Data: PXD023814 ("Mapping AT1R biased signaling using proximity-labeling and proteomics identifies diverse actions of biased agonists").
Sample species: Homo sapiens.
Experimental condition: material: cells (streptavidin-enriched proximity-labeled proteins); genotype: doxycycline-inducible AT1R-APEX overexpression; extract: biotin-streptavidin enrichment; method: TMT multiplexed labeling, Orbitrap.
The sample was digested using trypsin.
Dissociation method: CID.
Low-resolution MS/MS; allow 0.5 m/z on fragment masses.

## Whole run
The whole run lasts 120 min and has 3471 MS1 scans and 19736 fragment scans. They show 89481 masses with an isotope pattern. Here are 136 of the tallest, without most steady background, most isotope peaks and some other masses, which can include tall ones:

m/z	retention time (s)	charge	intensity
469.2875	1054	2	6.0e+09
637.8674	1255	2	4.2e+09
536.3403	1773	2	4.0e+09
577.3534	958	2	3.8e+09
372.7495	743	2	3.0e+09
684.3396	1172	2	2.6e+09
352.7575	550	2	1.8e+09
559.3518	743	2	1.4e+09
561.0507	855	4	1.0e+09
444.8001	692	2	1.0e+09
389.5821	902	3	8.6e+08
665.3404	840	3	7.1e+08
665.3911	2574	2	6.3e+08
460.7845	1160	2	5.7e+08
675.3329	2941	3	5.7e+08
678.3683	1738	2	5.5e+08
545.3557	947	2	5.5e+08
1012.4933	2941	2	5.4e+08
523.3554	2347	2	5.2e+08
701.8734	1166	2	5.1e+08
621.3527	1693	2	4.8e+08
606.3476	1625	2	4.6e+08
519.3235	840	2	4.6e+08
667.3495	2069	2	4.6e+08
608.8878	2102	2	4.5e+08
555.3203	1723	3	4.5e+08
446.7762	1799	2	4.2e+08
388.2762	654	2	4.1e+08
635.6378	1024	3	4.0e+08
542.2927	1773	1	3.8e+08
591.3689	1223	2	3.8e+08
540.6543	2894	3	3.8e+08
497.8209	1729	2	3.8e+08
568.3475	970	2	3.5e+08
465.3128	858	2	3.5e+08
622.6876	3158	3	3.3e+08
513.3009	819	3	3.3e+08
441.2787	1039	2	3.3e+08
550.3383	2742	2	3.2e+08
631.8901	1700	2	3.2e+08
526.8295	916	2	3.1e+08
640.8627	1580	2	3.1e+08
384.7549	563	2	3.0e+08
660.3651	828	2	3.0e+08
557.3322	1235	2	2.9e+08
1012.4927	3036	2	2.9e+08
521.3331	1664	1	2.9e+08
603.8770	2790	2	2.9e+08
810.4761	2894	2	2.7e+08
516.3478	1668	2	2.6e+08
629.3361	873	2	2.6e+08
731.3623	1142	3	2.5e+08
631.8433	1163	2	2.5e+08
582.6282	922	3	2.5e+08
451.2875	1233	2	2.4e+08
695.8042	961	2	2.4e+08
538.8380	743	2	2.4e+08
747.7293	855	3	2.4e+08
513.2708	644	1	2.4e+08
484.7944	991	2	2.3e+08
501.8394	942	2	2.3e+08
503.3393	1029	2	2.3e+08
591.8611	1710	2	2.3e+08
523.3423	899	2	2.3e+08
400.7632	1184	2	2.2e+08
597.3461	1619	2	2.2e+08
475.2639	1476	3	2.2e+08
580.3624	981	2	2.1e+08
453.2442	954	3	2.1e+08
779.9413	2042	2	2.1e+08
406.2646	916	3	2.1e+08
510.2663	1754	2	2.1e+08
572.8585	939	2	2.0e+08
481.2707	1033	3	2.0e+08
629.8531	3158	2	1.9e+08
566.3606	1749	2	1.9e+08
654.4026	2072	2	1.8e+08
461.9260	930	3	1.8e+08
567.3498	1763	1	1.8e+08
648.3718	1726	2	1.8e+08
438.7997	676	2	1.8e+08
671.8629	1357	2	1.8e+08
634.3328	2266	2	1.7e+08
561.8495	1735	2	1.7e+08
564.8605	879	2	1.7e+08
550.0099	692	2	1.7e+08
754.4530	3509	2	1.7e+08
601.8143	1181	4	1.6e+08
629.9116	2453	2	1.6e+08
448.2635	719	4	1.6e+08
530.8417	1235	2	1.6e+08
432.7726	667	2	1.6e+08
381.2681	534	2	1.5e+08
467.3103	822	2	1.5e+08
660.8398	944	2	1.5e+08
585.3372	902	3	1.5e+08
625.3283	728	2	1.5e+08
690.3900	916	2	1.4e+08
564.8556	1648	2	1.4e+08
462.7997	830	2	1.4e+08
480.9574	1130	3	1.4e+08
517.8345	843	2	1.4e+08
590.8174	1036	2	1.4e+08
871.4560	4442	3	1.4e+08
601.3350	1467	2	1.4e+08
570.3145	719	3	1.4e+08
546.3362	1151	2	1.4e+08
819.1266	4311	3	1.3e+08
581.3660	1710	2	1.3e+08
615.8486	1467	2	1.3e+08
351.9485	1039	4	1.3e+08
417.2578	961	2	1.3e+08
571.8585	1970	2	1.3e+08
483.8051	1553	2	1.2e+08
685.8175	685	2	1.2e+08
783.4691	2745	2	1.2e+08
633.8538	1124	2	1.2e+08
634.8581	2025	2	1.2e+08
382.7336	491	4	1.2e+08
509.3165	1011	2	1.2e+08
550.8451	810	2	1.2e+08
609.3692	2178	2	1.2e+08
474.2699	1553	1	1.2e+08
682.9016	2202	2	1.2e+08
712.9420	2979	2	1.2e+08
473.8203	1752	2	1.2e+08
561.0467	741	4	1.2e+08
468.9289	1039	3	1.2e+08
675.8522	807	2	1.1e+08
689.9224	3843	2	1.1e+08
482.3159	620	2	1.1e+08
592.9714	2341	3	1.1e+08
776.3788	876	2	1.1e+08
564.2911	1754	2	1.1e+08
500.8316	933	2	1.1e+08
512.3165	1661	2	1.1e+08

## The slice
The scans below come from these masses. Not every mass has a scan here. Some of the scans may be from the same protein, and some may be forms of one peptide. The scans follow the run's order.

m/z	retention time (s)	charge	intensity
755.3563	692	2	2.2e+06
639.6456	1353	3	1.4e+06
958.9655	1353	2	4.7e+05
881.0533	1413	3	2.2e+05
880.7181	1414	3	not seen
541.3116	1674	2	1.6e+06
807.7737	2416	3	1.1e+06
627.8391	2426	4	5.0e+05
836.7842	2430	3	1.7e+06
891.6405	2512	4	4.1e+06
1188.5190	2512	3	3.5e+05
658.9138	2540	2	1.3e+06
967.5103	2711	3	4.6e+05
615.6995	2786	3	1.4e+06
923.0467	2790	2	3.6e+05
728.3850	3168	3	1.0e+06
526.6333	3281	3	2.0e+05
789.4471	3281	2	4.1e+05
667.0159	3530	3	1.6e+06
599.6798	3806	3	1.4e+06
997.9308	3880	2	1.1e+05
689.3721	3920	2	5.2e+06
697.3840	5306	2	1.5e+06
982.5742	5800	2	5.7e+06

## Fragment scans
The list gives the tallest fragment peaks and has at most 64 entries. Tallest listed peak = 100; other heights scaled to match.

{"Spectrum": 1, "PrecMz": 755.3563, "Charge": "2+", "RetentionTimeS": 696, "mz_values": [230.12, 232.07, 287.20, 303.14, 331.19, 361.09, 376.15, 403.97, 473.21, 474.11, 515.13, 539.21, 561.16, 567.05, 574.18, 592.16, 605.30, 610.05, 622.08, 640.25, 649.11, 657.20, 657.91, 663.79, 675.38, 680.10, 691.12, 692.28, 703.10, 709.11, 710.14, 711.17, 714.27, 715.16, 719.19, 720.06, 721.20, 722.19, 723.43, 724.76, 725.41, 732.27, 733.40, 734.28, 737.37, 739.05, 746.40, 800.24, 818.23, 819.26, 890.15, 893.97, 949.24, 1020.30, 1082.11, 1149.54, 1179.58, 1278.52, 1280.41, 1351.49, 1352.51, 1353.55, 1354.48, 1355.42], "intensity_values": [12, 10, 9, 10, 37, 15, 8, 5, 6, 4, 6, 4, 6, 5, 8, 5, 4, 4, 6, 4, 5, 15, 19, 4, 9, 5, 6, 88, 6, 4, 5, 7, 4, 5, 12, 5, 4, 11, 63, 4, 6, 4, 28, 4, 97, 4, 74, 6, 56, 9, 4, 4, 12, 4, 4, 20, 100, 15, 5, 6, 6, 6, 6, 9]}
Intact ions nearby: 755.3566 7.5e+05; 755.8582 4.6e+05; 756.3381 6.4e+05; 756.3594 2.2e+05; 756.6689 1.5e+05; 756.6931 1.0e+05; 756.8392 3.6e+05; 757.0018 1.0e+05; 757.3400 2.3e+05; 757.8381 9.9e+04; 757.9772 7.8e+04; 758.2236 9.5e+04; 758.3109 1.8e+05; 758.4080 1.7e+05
Candidate peptides:
1. (+229.16)-TPSTSDMAEEGR (almost certain, 99%)
Protein: Nck-associated protein 5-like (NCKAP5L, Q9HCH0)
Peaks accounted for: {"y2": 232.07, "a1": 303.14, "b1": 331.19, "y3": 361.09, "y4-NH3": 473.21, "b3": 515.13, "y5": 561.16, "a5": 675.38, "y6": 692.28, "precursor-H2O^2+": 746.40, "b6-H2O": 800.24, "b6": 818.23, "b6 isotope": 819.26, "b7": 949.24, "b8": 1020.30, "b9": 1149.54, "y11": 1179.58, "b10": 1278.52}

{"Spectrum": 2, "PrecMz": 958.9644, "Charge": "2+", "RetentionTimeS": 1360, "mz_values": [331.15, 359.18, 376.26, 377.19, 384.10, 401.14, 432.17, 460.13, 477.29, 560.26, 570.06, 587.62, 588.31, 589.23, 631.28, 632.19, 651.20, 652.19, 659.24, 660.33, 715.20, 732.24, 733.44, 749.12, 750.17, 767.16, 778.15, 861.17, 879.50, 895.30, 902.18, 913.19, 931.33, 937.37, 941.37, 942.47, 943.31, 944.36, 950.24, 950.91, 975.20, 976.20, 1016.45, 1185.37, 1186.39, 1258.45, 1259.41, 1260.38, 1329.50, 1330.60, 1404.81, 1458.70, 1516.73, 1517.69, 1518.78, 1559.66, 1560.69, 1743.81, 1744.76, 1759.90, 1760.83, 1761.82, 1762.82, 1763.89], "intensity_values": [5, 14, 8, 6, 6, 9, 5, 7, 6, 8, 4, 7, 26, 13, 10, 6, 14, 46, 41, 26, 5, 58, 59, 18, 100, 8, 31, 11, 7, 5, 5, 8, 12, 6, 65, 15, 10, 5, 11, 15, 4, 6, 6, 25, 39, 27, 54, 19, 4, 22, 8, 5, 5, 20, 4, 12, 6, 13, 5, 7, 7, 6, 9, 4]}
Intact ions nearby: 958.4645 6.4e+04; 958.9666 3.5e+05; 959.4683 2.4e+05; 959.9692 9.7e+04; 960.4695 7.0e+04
Candidate peptides:
1. (+229.16)-ETQAPGEQDSMLPER (almost certain, 99%)
Protein: Isoform 2 of Inactive rhomboid protein 2 (RHBDF2, Q6PJF5-2)
Peaks accounted for: {"a1": 331.15, "b1": 359.18, "y3-NH3": 384.10, "y3": 401.14, "a2": 432.17, "b2": 460.13, "a3": 560.26, "b3-H2O": 570.06, "b3": 588.31, "b3 isotope": 589.23, "a4": 631.28, "b4": 659.24, "y6-NH3": 715.20, "y6": 732.24, "precursor-NH3^2+": 950.91, "y8": 975.20, "b9": 1185.37, "y11": 1258.45, "y12": 1329.50, "b12": 1516.73}

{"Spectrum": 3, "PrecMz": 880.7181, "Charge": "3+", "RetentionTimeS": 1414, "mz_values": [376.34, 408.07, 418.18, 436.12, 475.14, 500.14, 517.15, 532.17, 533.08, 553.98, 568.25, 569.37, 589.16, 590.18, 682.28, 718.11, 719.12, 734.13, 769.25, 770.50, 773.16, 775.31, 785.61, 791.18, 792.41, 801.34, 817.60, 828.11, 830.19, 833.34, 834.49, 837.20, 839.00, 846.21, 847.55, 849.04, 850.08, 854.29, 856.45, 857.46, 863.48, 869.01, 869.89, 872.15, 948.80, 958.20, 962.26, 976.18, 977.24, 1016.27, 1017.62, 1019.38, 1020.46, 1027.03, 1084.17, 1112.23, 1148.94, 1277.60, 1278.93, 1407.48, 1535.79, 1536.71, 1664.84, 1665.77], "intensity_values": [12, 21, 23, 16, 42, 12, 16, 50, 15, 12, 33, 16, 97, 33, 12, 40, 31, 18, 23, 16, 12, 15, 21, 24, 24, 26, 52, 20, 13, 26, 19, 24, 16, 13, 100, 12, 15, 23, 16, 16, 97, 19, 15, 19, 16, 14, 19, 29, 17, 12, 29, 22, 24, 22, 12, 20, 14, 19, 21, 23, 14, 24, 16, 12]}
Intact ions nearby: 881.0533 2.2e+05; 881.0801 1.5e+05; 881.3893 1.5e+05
Candidate peptides:
1. (+229.16)-AGPLGGSSYEEEEEEEEGGGGGER (almost certain, 99%)
Protein: Nectin-1 (NECTIN1, Q15223)
Peaks accounted for: {"y4": 418.18, "y5": 475.14, "y6": 532.17, "y6 isotope": 533.08, "b4": 568.25, "b4 isotope": 569.37, "y7": 589.16, "y7 isotope": 590.18, "b6 or y13^2+": 682.28, "y8": 718.11, "b7": 769.25, "y9-NH3": 830.19, "y9": 847.55, "b8": 856.45, "y10-H2O": 958.20, "b16^2+": 962.26, "y10": 976.18, "y10 isotope": 977.24, "b17-H2O^2+": 1017.62, "b9": 1019.38, "b20^2+": 1112.23, "b11": 1277.60, "b13": 1535.79, "b14": 1664.84, "b14 isotope": 1665.77}

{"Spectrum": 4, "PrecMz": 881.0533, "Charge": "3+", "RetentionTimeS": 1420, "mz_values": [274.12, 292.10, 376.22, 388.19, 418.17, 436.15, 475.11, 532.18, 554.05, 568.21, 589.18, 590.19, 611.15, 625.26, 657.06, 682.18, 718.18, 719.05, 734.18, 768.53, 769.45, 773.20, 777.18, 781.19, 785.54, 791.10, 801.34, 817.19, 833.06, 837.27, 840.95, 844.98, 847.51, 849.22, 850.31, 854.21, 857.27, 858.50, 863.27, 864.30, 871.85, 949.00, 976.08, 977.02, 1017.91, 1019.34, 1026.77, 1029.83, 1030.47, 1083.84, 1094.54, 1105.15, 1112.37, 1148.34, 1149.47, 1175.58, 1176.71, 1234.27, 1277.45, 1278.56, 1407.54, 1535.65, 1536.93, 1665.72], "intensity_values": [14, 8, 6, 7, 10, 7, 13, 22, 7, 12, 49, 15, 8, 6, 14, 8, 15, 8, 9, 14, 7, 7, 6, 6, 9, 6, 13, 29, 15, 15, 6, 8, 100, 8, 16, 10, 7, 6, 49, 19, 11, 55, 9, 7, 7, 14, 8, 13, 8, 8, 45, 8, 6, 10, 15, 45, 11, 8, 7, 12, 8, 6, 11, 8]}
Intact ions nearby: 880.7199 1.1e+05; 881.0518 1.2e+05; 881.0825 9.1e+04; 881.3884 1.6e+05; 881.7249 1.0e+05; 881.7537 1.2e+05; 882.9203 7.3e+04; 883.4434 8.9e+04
Candidate peptides:
1. (+229.16)-AGPLGGSSYEEEEEEEEGGGGGER at M+1 (almost certain, 99%)
Protein: Nectin-1 (NECTIN1, Q15223)
Peaks accounted for: {"y4": 418.17, "y5": 475.11, "y6": 532.18, "b4": 568.21, "y7": 589.18, "y7 isotope": 590.19, "b5": 625.26, "y8": 718.18, "y8 isotope": 719.05, "b13^2+": 768.53, "b14^2+": 833.06, "b9": 1019.34, "b17^2+": 1026.77, "b19^2+": 1083.84, "b20^2+": 1112.37, "b10": 1148.34, "y12": 1234.27, "b11": 1277.45, "b13": 1535.65}

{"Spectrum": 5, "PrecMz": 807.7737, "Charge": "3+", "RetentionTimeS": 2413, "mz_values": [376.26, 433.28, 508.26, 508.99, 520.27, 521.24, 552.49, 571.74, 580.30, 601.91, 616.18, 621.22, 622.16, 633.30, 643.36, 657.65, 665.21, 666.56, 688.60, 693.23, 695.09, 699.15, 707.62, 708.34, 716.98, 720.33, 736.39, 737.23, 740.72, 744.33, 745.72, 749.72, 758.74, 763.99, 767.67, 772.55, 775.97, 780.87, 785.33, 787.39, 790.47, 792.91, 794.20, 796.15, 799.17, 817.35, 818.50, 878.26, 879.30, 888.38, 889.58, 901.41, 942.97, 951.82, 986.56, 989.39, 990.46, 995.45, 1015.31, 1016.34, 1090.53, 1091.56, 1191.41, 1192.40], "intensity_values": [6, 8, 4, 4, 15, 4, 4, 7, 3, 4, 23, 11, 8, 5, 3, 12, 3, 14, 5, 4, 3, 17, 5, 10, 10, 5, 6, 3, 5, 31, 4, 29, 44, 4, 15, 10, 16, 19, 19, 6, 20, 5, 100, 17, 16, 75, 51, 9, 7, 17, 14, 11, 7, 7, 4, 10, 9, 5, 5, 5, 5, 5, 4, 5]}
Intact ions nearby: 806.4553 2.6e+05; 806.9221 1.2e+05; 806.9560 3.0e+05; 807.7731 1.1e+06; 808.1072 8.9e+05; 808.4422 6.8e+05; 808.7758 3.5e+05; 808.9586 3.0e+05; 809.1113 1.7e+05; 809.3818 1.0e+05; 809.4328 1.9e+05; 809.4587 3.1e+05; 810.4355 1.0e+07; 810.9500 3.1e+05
Candidate peptides:
1. (+229.16)-YLDSGIHSGATTTAPSLSGK(+229.16) (almost certain, 99%)
Protein: Catenin beta-1 (CTNNB1, P35222)
Peaks accounted for: {"y1": 376.26, "y2": 433.28, "b7^2+": 508.26, "y3": 520.27, "y3 isotope": 521.24, "b9^2+": 580.30, "b10^2+": 616.18, "b3": 621.22, "y4": 633.30, "b11^2+": 666.56, "b4": 708.34, "b12^2+": 716.98, "y5": 720.33, "b13-H2O^2+ or b13-NH3^2+": 758.74, "b13^2+": 767.67, "y14^2+": 772.55, "y6": 817.35, "y6 isotope": 818.50, "b6": 878.26, "y7": 888.38, "y17^2+": 901.41, "y8": 989.39, "y9": 1090.53}

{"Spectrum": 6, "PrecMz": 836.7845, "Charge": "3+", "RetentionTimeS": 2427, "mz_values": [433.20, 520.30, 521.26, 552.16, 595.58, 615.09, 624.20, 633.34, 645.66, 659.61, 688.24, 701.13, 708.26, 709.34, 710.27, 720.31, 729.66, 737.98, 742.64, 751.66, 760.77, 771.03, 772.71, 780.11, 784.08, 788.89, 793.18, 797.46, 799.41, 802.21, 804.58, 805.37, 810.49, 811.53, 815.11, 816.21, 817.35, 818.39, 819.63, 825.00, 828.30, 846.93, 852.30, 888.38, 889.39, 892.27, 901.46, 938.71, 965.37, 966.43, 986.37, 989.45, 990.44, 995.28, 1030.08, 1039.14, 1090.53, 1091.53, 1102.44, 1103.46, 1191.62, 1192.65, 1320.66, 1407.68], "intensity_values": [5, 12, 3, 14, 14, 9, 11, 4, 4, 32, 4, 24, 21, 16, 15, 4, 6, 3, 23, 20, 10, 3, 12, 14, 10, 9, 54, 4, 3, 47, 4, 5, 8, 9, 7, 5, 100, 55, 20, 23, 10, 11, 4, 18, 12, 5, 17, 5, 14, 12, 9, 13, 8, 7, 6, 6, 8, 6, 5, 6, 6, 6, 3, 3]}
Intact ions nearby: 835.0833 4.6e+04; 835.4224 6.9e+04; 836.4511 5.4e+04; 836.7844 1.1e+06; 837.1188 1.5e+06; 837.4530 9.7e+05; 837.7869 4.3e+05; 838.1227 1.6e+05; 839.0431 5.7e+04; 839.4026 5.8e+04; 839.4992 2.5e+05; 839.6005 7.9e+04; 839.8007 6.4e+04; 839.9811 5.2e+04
Compared with scan 5, the neutral mass is about 87.03 Da heavier. The peaks in common include scan 5's y4, y5, y6, y7, y8, y9, y14^2+ and y17^2+. Moved by the same mass, divided by the ion's charge: that scan's b3 to 708.26 (b4 here), b6 to 965.37 (b7 here), b7^2+ to 552.16 (b8^2+ here), b9^2+ to 624.20 (b10^2+ here), b10^2+ to 659.61 (b11^2+ here).
Candidate peptides:
1. (+229.16)-SYLDSGIHSGATTTAPSLSGK(+229.16) (almost certain, 99%)
Protein: Catenin beta-1 (CTNNB1, P35222)
Peaks accounted for: {"y2": 433.20, "y3": 520.30, "y3 isotope": 521.26, "b8^2+": 552.16, "b10^2+": 624.20, "y4": 633.34, "b11^2+": 659.61, "b4": 708.26, "y5": 720.31, "b13^2+": 760.77, "y14^2+": 772.71, "y6-H2O": 799.41, "y6": 817.35, "y6 isotope": 818.39, "b6": 852.30, "y7": 888.38, "y7 isotope": 889.39, "y17^2+": 901.46, "b7": 965.37, "y8": 989.45, "y8 isotope": 990.44, "y9": 1090.53, "y9 isotope": 1091.53, "b8": 1102.44, "y10": 1191.62}

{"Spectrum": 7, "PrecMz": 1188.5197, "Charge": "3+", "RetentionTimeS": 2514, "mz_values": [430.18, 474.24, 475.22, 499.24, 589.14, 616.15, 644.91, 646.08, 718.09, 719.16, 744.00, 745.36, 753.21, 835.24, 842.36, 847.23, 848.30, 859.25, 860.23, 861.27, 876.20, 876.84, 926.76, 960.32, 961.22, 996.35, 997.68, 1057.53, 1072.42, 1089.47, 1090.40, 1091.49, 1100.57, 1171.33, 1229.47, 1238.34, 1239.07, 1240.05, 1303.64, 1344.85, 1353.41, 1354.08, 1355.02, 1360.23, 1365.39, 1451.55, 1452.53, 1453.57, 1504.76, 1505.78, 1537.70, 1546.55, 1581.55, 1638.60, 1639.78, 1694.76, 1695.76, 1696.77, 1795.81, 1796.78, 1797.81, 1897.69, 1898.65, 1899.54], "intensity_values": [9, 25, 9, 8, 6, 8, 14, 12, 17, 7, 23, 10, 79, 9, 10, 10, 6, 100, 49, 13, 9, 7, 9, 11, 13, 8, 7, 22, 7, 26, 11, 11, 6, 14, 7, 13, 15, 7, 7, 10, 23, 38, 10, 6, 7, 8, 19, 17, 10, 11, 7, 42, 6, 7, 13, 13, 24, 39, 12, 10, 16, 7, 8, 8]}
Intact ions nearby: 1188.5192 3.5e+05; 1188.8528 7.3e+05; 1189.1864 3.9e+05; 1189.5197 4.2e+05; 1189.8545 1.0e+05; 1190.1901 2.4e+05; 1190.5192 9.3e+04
Candidate peptides:
1. (+229.16)-RTEQDHYETDYTTGGESC(+57.02)DELEEDWIR (almost certain, 99%)
Protein: Occludin (OCLN, Q16625)
Peaks accounted for: {"b5^2+": 430.18, "y3": 474.24, "y3 isotope": 475.22, "b6^2+": 499.24, "y4": 589.14, "b3": 616.15, "b8^2+": 644.91, "y5": 718.09, "y5 isotope": 719.16, "b10^2+": 753.21, "b5-NH3": 842.36, "y6": 847.23, "y6 isotope": 848.30, "b5": 859.25, "b5 isotope": 860.23, "y7": 960.32, "b6": 996.35, "y8-NH3": 1072.42, "y8": 1089.47, "y8 isotope": 1090.40, "b17-H2O^2+": 1091.49, "b17^2+": 1100.57, "b19^2+": 1238.34, "y22^2+": 1353.41, "y11": 1451.55, "b10": 1504.76, "b10 isotope": 1505.78, "b25^2+": 1638.60, "a11": 1639.78, "y14": 1694.76, "y15": 1795.81, "y15 isotope": 1796.78}

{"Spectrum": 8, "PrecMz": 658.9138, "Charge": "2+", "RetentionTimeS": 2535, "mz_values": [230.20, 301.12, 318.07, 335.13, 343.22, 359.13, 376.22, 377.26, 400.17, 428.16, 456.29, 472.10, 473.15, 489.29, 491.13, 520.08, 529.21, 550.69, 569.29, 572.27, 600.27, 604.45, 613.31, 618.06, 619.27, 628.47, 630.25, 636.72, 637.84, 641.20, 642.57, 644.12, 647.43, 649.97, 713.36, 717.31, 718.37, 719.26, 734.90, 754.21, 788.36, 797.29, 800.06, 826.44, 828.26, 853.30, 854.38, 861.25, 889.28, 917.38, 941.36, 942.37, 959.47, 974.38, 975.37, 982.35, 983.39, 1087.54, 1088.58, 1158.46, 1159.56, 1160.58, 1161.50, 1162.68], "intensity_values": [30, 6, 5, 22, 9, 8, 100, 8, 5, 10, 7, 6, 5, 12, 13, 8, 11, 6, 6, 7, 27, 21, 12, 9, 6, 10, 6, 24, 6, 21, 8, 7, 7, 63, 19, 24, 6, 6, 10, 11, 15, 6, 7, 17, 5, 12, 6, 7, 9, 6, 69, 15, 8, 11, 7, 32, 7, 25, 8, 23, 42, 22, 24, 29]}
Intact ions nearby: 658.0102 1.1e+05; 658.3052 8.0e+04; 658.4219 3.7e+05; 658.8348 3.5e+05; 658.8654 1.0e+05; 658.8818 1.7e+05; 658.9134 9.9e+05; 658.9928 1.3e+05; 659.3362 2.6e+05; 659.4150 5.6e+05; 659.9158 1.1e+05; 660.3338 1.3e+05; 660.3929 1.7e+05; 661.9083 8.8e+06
Candidate peptides:
1. (+229.16)-PTTALLDK(+229.16) (highly likely, 85%)
Peaks accounted for: {"y1-NH3 or y4^2+": 359.13, "y1": 376.22, "y1 isotope": 377.26, "a2": 400.17, "b2": 428.16, "y2": 491.13, "b3": 529.21, "a4": 572.27, "b4": 600.27, "y3": 604.45, "precursor-H2O^2+": 649.97, "b5": 713.36, "y4": 717.31, "y4 isotope": 718.37, "y5": 788.36, "b6": 826.44, "y6": 889.28, "b7": 941.36, "b7 isotope": 942.37}

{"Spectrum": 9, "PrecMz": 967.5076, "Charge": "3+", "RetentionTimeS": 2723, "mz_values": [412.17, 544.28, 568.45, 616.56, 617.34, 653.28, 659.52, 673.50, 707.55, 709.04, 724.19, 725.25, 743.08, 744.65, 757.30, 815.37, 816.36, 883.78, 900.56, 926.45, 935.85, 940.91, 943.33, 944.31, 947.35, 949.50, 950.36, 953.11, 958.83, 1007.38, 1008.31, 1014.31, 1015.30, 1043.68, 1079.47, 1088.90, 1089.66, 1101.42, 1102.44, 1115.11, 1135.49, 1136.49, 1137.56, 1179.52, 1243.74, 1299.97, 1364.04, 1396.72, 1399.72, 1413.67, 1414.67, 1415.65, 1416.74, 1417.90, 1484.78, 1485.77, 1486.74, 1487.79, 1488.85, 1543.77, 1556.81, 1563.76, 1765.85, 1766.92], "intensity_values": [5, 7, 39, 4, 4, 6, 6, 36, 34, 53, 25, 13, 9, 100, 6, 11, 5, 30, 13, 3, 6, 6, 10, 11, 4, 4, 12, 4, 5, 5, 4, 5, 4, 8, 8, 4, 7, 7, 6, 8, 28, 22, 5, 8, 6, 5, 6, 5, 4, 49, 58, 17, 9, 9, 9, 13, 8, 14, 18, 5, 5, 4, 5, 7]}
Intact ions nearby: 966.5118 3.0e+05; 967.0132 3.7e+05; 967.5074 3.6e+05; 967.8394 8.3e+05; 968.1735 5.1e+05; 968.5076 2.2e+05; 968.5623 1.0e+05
Candidate peptides:
1. (+229.16)-AHSGAAPWQPLAAPSGASAQAAEQLQR (almost certain, 99%)
Protein: Interleukin-1 receptor-associated kinase 1 (IRAK1, P51617)
Peaks accounted for: {"y4": 544.28, "b9^2+": 568.45, "b5": 653.28, "y5 or b11^2+": 673.50, "y14^2+": 707.55, "b12^2+": 709.04, "b6": 724.19, "b6 isotope": 725.25, "y15^2+": 743.08, "b13^2+": 744.65, "y7": 815.37, "y7 isotope": 816.36, "y18^2+": 883.78, "b17^2+": 900.56, "y8-NH3": 926.45, "y8": 943.33, "b18^2+": 944.31, "y19^2+": 947.35, "b8": 1007.38, "y9": 1014.31, "y9 isotope": 1015.30, "b20^2+": 1043.68, "b21^2+": 1079.47, "y21^2+": 1088.90, "y10": 1101.42, "y10 isotope": 1102.44, "b9": 1135.49, "b9 isotope": 1136.49, "b23^2+ or y24-H2O^2+": 1179.52, "b25^2+": 1299.97, "y14-NH3": 1396.72, "b12-NH3": 1399.72, "y14": 1413.67, "y15": 1484.78, "b13": 1487.79, "y18": 1765.85}

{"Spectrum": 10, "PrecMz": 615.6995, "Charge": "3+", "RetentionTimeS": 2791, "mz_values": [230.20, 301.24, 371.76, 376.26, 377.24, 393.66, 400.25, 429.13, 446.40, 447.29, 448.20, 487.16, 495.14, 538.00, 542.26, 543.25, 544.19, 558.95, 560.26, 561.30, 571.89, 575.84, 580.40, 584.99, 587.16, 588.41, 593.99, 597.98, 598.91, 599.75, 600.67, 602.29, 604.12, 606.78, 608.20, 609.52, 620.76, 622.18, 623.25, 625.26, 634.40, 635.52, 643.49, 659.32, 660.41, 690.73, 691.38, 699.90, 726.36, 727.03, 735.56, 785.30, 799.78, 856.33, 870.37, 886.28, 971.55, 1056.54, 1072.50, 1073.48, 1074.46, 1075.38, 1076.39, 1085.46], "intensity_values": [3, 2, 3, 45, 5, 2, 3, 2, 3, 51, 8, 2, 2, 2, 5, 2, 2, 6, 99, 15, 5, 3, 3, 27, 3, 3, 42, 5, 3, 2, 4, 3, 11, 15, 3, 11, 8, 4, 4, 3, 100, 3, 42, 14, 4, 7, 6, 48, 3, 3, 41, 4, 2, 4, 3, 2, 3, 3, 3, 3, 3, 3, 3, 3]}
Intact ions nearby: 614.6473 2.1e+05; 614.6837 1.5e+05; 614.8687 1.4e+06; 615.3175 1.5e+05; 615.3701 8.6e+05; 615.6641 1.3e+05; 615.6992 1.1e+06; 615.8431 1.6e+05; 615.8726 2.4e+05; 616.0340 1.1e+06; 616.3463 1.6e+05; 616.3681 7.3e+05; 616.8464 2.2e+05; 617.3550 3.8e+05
Candidate peptides:
1. (+229.16)-GISQGLADNTVIAK(+229.16) (almost certain, 99%)
Protein: Threonine--tRNA ligase 1, cytoplasmic (TARS1, P26639)
Peaks accounted for: {"y1": 376.26, "y1 isotope": 377.24, "b2": 400.25, "y2": 447.29, "y2 isotope": 448.20, "b3": 487.16, "y7^2+": 495.14, "y3": 560.26, "y3 isotope": 561.30, "b10-H2O^2+": 584.99, "b10^2+": 593.99, "y10-H2O^2+": 606.78, "precursor-H2O^3+": 609.52, "b11-H2O^2+": 634.40, "b11^2+": 643.49, "y4": 659.32, "y4 isotope": 660.41, "b12^2+": 699.90, "b13^2+": 735.56, "b6": 785.30, "b9": 1085.46}

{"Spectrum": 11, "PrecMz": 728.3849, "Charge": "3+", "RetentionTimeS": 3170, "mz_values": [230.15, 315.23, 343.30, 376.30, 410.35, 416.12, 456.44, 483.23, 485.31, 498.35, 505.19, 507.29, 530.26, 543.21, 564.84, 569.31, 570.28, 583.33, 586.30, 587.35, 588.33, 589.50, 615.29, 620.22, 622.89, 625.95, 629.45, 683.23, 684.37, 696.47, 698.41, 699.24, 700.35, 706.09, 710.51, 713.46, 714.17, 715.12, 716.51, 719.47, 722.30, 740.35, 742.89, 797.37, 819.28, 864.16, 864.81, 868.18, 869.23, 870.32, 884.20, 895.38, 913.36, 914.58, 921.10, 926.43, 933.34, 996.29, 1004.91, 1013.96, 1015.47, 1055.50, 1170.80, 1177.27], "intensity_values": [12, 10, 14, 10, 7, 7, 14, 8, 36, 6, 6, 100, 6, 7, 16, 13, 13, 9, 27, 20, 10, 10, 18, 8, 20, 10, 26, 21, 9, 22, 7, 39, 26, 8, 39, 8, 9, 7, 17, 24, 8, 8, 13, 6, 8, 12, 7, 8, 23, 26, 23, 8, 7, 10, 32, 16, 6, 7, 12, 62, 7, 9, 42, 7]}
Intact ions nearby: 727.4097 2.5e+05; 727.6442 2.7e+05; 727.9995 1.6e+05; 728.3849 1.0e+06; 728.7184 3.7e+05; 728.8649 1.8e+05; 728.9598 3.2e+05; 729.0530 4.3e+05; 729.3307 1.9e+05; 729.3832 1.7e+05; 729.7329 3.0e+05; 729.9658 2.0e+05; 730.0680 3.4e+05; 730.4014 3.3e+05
Candidate peptides:
1. (+229.16)-LLGGLGGEEDTGRPWGPSR (almost certain, 99%)
Protein: Nck-associated protein 5-like (NCKAP5L, Q9HCH0)
Peaks accounted for: {"a1": 315.23, "b1": 343.30, "y4": 416.12, "b2": 456.44, "a3": 485.31, "y9-H2O^2+": 498.35, "y9^2+": 507.29, "y10^2+": 564.84, "b4": 570.28, "b10^2+": 586.30, "y11^2+": 629.45, "y6": 699.24, "b6": 740.35, "b13^2+": 742.89, "b7": 797.37, "y17^2+": 864.81, "b16^2+": 913.36, "y18^2+": 921.10, "b8": 926.43, "b18^2+": 1004.91, "b9": 1055.50, "b10": 1170.80}

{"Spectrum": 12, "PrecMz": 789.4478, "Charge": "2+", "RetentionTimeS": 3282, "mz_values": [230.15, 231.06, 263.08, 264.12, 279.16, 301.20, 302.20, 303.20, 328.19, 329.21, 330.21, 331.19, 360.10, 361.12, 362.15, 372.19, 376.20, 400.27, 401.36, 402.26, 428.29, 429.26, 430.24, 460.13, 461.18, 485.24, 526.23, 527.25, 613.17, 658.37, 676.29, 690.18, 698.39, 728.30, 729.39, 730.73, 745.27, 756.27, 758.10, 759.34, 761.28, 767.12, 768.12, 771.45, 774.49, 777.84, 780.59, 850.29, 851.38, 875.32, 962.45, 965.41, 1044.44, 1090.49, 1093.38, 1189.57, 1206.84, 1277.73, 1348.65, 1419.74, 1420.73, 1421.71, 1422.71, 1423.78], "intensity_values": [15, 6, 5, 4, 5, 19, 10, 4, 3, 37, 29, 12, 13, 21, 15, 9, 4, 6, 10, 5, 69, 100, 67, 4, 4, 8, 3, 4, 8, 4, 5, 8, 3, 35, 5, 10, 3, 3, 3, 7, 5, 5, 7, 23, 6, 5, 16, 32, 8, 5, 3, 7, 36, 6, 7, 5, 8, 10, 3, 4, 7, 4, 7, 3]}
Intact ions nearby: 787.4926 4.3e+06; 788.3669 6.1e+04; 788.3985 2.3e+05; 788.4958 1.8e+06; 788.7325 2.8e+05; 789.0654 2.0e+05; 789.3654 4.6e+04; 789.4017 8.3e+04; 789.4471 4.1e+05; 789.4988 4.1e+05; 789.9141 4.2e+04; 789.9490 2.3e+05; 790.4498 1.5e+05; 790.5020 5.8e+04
Candidate peptides:
1. (+229.16)-AALQDFSQVTLR (almost certain, 99%)
Protein: Cytoplasmic FMR1-interacting protein 1 (CYFIP1, Q7L576)
Peaks accounted for: {"b1": 301.20, "b2": 372.19, "b3": 485.24, "b4": 613.17, "b5": 728.30, "b5 isotope": 729.39, "precursor-H2O^2+": 780.59, "y7": 850.29, "y7 isotope": 851.38, "b6": 875.32, "b7": 962.45, "y8": 965.41, "b8": 1090.49, "y9": 1093.38, "y10": 1206.84, "y11": 1277.73}

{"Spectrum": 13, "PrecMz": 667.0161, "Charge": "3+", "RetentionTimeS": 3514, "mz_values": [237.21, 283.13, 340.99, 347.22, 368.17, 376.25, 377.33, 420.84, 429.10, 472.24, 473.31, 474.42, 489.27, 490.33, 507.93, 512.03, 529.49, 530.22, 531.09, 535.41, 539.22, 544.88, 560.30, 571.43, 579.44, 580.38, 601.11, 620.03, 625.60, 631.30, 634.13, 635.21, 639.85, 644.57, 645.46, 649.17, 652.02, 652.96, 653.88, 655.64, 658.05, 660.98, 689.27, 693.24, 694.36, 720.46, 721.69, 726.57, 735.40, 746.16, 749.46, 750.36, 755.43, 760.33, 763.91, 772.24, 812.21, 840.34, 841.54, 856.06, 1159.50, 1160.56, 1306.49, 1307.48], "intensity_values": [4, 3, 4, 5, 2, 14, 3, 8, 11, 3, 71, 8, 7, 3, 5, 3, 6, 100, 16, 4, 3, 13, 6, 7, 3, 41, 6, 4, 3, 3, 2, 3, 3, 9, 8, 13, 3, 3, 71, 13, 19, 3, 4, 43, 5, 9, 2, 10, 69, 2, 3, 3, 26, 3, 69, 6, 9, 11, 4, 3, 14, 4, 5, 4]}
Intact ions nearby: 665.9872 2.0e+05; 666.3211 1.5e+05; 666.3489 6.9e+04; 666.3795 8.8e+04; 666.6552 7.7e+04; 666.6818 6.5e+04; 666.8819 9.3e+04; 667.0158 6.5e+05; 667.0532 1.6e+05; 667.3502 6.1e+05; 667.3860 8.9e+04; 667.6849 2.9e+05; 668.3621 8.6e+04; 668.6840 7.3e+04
Candidate peptides:
1. (+229.16)-WELNSGDGAFYGPK(+229.16) (almost certain, 99%)
Protein: Threonine--tRNA ligase 1, cytoplasmic (TARS1, P26639)
Peaks accounted for: {"y2^2+": 237.21, "y4^2+": 347.22, "y1": 376.25, "y1 isotope": 377.33, "y5^2+": 420.84, "y2": 473.31, "y2 isotope": 474.42, "y3": 530.22, "y3 isotope": 531.09, "b8^2+": 544.88, "b9^2+": 580.38, "b10-H2O^2+": 644.57, "b10^2+": 653.88, "b3": 658.05, "y4": 693.24, "y4 isotope": 694.36, "b11^2+": 735.40, "b12^2+": 763.91, "b4": 772.24, "b13^2+": 812.21, "y5": 840.34, "b9": 1159.50, "b9 isotope": 1160.56, "b10": 1306.49, "b10 isotope": 1307.48}

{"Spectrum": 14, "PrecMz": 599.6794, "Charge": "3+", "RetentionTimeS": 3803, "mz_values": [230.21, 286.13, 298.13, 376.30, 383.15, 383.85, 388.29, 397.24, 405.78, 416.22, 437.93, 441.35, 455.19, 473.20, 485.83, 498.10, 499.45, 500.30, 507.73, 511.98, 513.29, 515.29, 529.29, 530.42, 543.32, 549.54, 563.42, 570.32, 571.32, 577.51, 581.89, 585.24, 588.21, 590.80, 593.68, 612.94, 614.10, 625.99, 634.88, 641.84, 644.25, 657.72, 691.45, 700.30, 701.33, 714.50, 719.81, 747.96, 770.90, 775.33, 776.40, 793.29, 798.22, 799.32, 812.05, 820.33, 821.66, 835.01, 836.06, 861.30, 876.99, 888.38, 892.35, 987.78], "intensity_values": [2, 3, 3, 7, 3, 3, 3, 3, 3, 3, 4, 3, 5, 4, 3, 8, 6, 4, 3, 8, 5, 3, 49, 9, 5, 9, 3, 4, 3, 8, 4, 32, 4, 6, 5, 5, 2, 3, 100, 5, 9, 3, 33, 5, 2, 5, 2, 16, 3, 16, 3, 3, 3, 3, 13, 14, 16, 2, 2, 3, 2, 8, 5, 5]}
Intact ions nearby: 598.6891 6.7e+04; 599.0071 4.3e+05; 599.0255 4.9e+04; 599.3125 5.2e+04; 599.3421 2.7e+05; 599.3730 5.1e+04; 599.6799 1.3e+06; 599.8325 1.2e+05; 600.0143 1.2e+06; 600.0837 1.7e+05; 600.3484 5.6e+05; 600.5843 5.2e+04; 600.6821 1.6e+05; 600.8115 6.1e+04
Candidate peptides:
1. (+229.16)-ERPPTVIMDLIQR (almost certain, 99%)
Protein: Serine/threonine-protein kinase TAO2 (TAOK2, Q9UL54)
Peaks accounted for: {"y6^2+": 388.29, "y3": 416.22, "b7^2+": 511.98, "b2": 515.29, "y4": 529.29, "y4 isotope": 530.42, "b8^2+": 577.51, "b9^2+": 634.88, "y11^2+": 641.84, "y5": 644.25, "b10^2+": 691.45, "y12^2+": 719.81, "b11^2+": 747.96, "y6": 775.33, "y6 isotope": 776.40, "b12^2+": 812.05, "y7": 888.38}

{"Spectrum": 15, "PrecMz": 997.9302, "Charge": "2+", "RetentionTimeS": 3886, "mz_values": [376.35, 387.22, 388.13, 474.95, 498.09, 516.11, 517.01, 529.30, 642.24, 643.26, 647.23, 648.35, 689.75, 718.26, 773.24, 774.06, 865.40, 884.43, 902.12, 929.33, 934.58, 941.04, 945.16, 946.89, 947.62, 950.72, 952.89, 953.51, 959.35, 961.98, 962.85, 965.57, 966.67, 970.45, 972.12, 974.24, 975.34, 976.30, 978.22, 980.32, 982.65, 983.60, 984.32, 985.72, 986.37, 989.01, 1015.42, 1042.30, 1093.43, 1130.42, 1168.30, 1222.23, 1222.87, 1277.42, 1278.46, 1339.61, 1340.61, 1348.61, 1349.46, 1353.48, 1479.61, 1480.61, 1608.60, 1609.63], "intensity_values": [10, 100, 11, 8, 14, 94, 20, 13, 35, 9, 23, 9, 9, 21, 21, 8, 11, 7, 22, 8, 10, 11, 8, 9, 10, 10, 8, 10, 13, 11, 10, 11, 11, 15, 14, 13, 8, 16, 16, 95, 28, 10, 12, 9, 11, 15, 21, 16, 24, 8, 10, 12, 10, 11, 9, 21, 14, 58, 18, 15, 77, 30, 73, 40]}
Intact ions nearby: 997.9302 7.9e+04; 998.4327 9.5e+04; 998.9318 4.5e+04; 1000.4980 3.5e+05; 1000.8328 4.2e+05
Candidate peptides:
1. (+42.01)-ATQADLMELDM(+15.99)AMEPDR (almost certain, 99%)
Protein: Catenin beta-1 (CTNNB1, P35222)
Peaks accounted for: {"y3": 387.22, "y3 isotope": 388.13, "y4": 516.11, "y4 isotope": 517.01, "b5": 529.30, "b6": 642.24, "b6 isotope": 643.26, "y5": 647.23, "y5 isotope": 648.35, "y6": 718.26, "b7": 773.24, "b7 isotope": 774.06, "y7": 865.40, "b8-H2O": 884.43, "y8": 980.32, "precursor-H2O^2+": 989.01, "b9": 1015.42, "y9": 1093.43, "b10": 1130.42, "b11": 1277.42, "b11 isotope": 1278.46, "b12": 1348.61, "b12 isotope": 1349.46, "y11": 1353.48, "b13": 1479.61, "b13 isotope": 1480.61, "b14": 1608.60, "b14 isotope": 1609.63}

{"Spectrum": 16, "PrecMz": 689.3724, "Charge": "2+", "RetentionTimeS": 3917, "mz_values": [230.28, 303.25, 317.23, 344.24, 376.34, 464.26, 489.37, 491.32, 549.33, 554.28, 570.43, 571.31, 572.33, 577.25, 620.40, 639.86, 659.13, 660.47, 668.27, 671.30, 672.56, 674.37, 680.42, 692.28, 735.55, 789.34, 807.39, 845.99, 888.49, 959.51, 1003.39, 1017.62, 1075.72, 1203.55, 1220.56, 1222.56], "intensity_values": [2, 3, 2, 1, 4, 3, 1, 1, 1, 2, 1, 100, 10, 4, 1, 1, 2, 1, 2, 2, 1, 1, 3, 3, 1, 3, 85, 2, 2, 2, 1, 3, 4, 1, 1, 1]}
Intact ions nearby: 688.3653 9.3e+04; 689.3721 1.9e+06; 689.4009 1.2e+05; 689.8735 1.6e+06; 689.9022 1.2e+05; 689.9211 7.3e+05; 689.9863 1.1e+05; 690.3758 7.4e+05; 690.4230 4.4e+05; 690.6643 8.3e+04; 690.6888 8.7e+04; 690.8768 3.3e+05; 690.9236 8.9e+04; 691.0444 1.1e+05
Candidate peptides:
1. (+229.16)-SFLDDPIWR (almost certain, 99%)
Protein: Cytoplasmic FMR1-interacting protein 1 (CYFIP1, Q7L576)
Peaks accounted for: {"b1": 317.23, "b2": 464.26, "y4-NH3": 554.28, "y4": 571.31, "y4 isotope": 572.33, "b3": 577.25, "b4-H2O": 674.37, "precursor-H2O^2+": 680.42, "b4": 692.28, "b5-H2O": 789.34, "b5": 807.39, "b7": 1017.62}

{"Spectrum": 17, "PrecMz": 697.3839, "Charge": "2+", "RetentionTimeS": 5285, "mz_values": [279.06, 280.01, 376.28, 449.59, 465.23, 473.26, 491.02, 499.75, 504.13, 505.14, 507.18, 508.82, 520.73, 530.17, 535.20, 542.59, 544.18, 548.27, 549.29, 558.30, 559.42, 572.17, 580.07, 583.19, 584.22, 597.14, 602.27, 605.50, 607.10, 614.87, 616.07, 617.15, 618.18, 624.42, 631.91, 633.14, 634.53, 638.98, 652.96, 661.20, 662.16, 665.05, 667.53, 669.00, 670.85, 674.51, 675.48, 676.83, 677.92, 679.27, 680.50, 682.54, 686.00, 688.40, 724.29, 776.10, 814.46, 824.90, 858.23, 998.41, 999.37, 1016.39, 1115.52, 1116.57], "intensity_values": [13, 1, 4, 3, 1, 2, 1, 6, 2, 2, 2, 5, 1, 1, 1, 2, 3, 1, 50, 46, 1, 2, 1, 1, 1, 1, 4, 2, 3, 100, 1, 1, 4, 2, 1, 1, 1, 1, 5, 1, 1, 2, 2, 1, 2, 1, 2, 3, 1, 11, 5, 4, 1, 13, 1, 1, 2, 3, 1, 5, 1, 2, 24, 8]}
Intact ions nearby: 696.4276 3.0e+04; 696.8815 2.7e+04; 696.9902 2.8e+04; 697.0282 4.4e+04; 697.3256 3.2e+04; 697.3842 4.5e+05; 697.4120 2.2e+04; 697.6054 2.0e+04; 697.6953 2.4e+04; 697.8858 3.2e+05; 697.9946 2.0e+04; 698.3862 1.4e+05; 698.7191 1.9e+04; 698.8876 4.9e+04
Candidate peptides:
1. (+229.16)-MLGSPVDSVLF (almost certain, 99%)
Protein: Catenin beta-1 (CTNNB1, P35222)
Peaks accounted for: {"y2": 279.06, "b4": 618.18, "y6": 679.27, "precursor-H2O^2+": 688.40, "b6": 814.46, "b8-H2O": 998.41, "b8-H2O isotope": 999.37, "b8": 1016.39, "b9": 1115.52, "b9 isotope": 1116.57}

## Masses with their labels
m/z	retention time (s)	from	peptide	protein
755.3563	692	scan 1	(+229.16)-TPSTSDMAEEGR	NCKAP5L
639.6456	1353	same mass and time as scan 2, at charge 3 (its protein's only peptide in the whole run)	(+229.16)-ETQAPGEQDSMLPER	RHBDF2 (rests on one peptide)
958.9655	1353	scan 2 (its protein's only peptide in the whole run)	(+229.16)-ETQAPGEQDSMLPER	RHBDF2 (rests on one peptide)
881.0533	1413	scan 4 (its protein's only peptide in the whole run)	(+229.16)-AGPLGGSSYEEEEEEEEGGGGGER at M+1	NECTIN1 (rests on one peptide)
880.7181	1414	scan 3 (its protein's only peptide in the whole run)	(+229.16)-AGPLGGSSYEEEEEEEEGGGGGER	NECTIN1 (rests on one peptide)
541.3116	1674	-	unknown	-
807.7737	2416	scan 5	(+229.16)-YLDSGIHSGATTTAPSLSGK(+229.16)	CTNNB1
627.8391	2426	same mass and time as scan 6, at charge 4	(+229.16)-SYLDSGIHSGATTTAPSLSGK(+229.16)	CTNNB1
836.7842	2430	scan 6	(+229.16)-SYLDSGIHSGATTTAPSLSGK(+229.16)	CTNNB1
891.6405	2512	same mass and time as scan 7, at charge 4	(+229.16)-RTEQDHYETDYTTGGESC(+57.02)DELEEDWIR	OCLN
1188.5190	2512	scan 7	(+229.16)-RTEQDHYETDYTTGGESC(+57.02)DELEEDWIR	OCLN
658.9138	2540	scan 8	(+229.16)-PTTALLDK(+229.16)	-
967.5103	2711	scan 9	(+229.16)-AHSGAAPWQPLAAPSGASAQAAEQLQR	IRAK1
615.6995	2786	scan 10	(+229.16)-GISQGLADNTVIAK(+229.16)	TARS1
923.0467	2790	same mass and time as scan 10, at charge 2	(+229.16)-GISQGLADNTVIAK(+229.16)	TARS1
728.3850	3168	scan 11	(+229.16)-LLGGLGGEEDTGRPWGPSR	NCKAP5L
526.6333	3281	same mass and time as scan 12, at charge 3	(+229.16)-AALQDFSQVTLR	CYFIP1
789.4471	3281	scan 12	(+229.16)-AALQDFSQVTLR	CYFIP1
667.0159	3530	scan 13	(+229.16)-WELNSGDGAFYGPK(+229.16)	TARS1
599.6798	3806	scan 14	(+229.16)-ERPPTVIMDLIQR	TAOK2
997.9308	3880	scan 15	(+42.01)-ATQADLMELDM(+15.99)AMEPDR	CTNNB1
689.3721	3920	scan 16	(+229.16)-SFLDDPIWR	CYFIP1
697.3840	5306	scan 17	(+229.16)-MLGSPVDSVLF	CTNNB1
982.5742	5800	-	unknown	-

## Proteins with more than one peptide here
- Scans 1 and 11: 2 peptides of Nck-associated protein 5-like (NCKAP5L, Q9HCH0). These scans cover residues 260-278 and 1293-1304 of its 1334 residues.
- Scans 5, 6, 15 and 17: 4 peptides of Catenin beta-1 (CTNNB1, P35222). These scans cover residues 2-18, 29-49 and 243-253 of its 781 residues.
- Scans 10 and 13: 2 peptides of Threonine--tRNA ligase 1, cytoplasmic (TARS1, P26639). These scans cover residues 108-121 and 530-543 of its 723 residues.
- Scans 12 and 16: 2 peptides of Cytoplasmic FMR1-interacting protein 1 (CYFIP1, Q7L576). These scans cover residues 482-493 and 1102-1110 of its 1253 residues.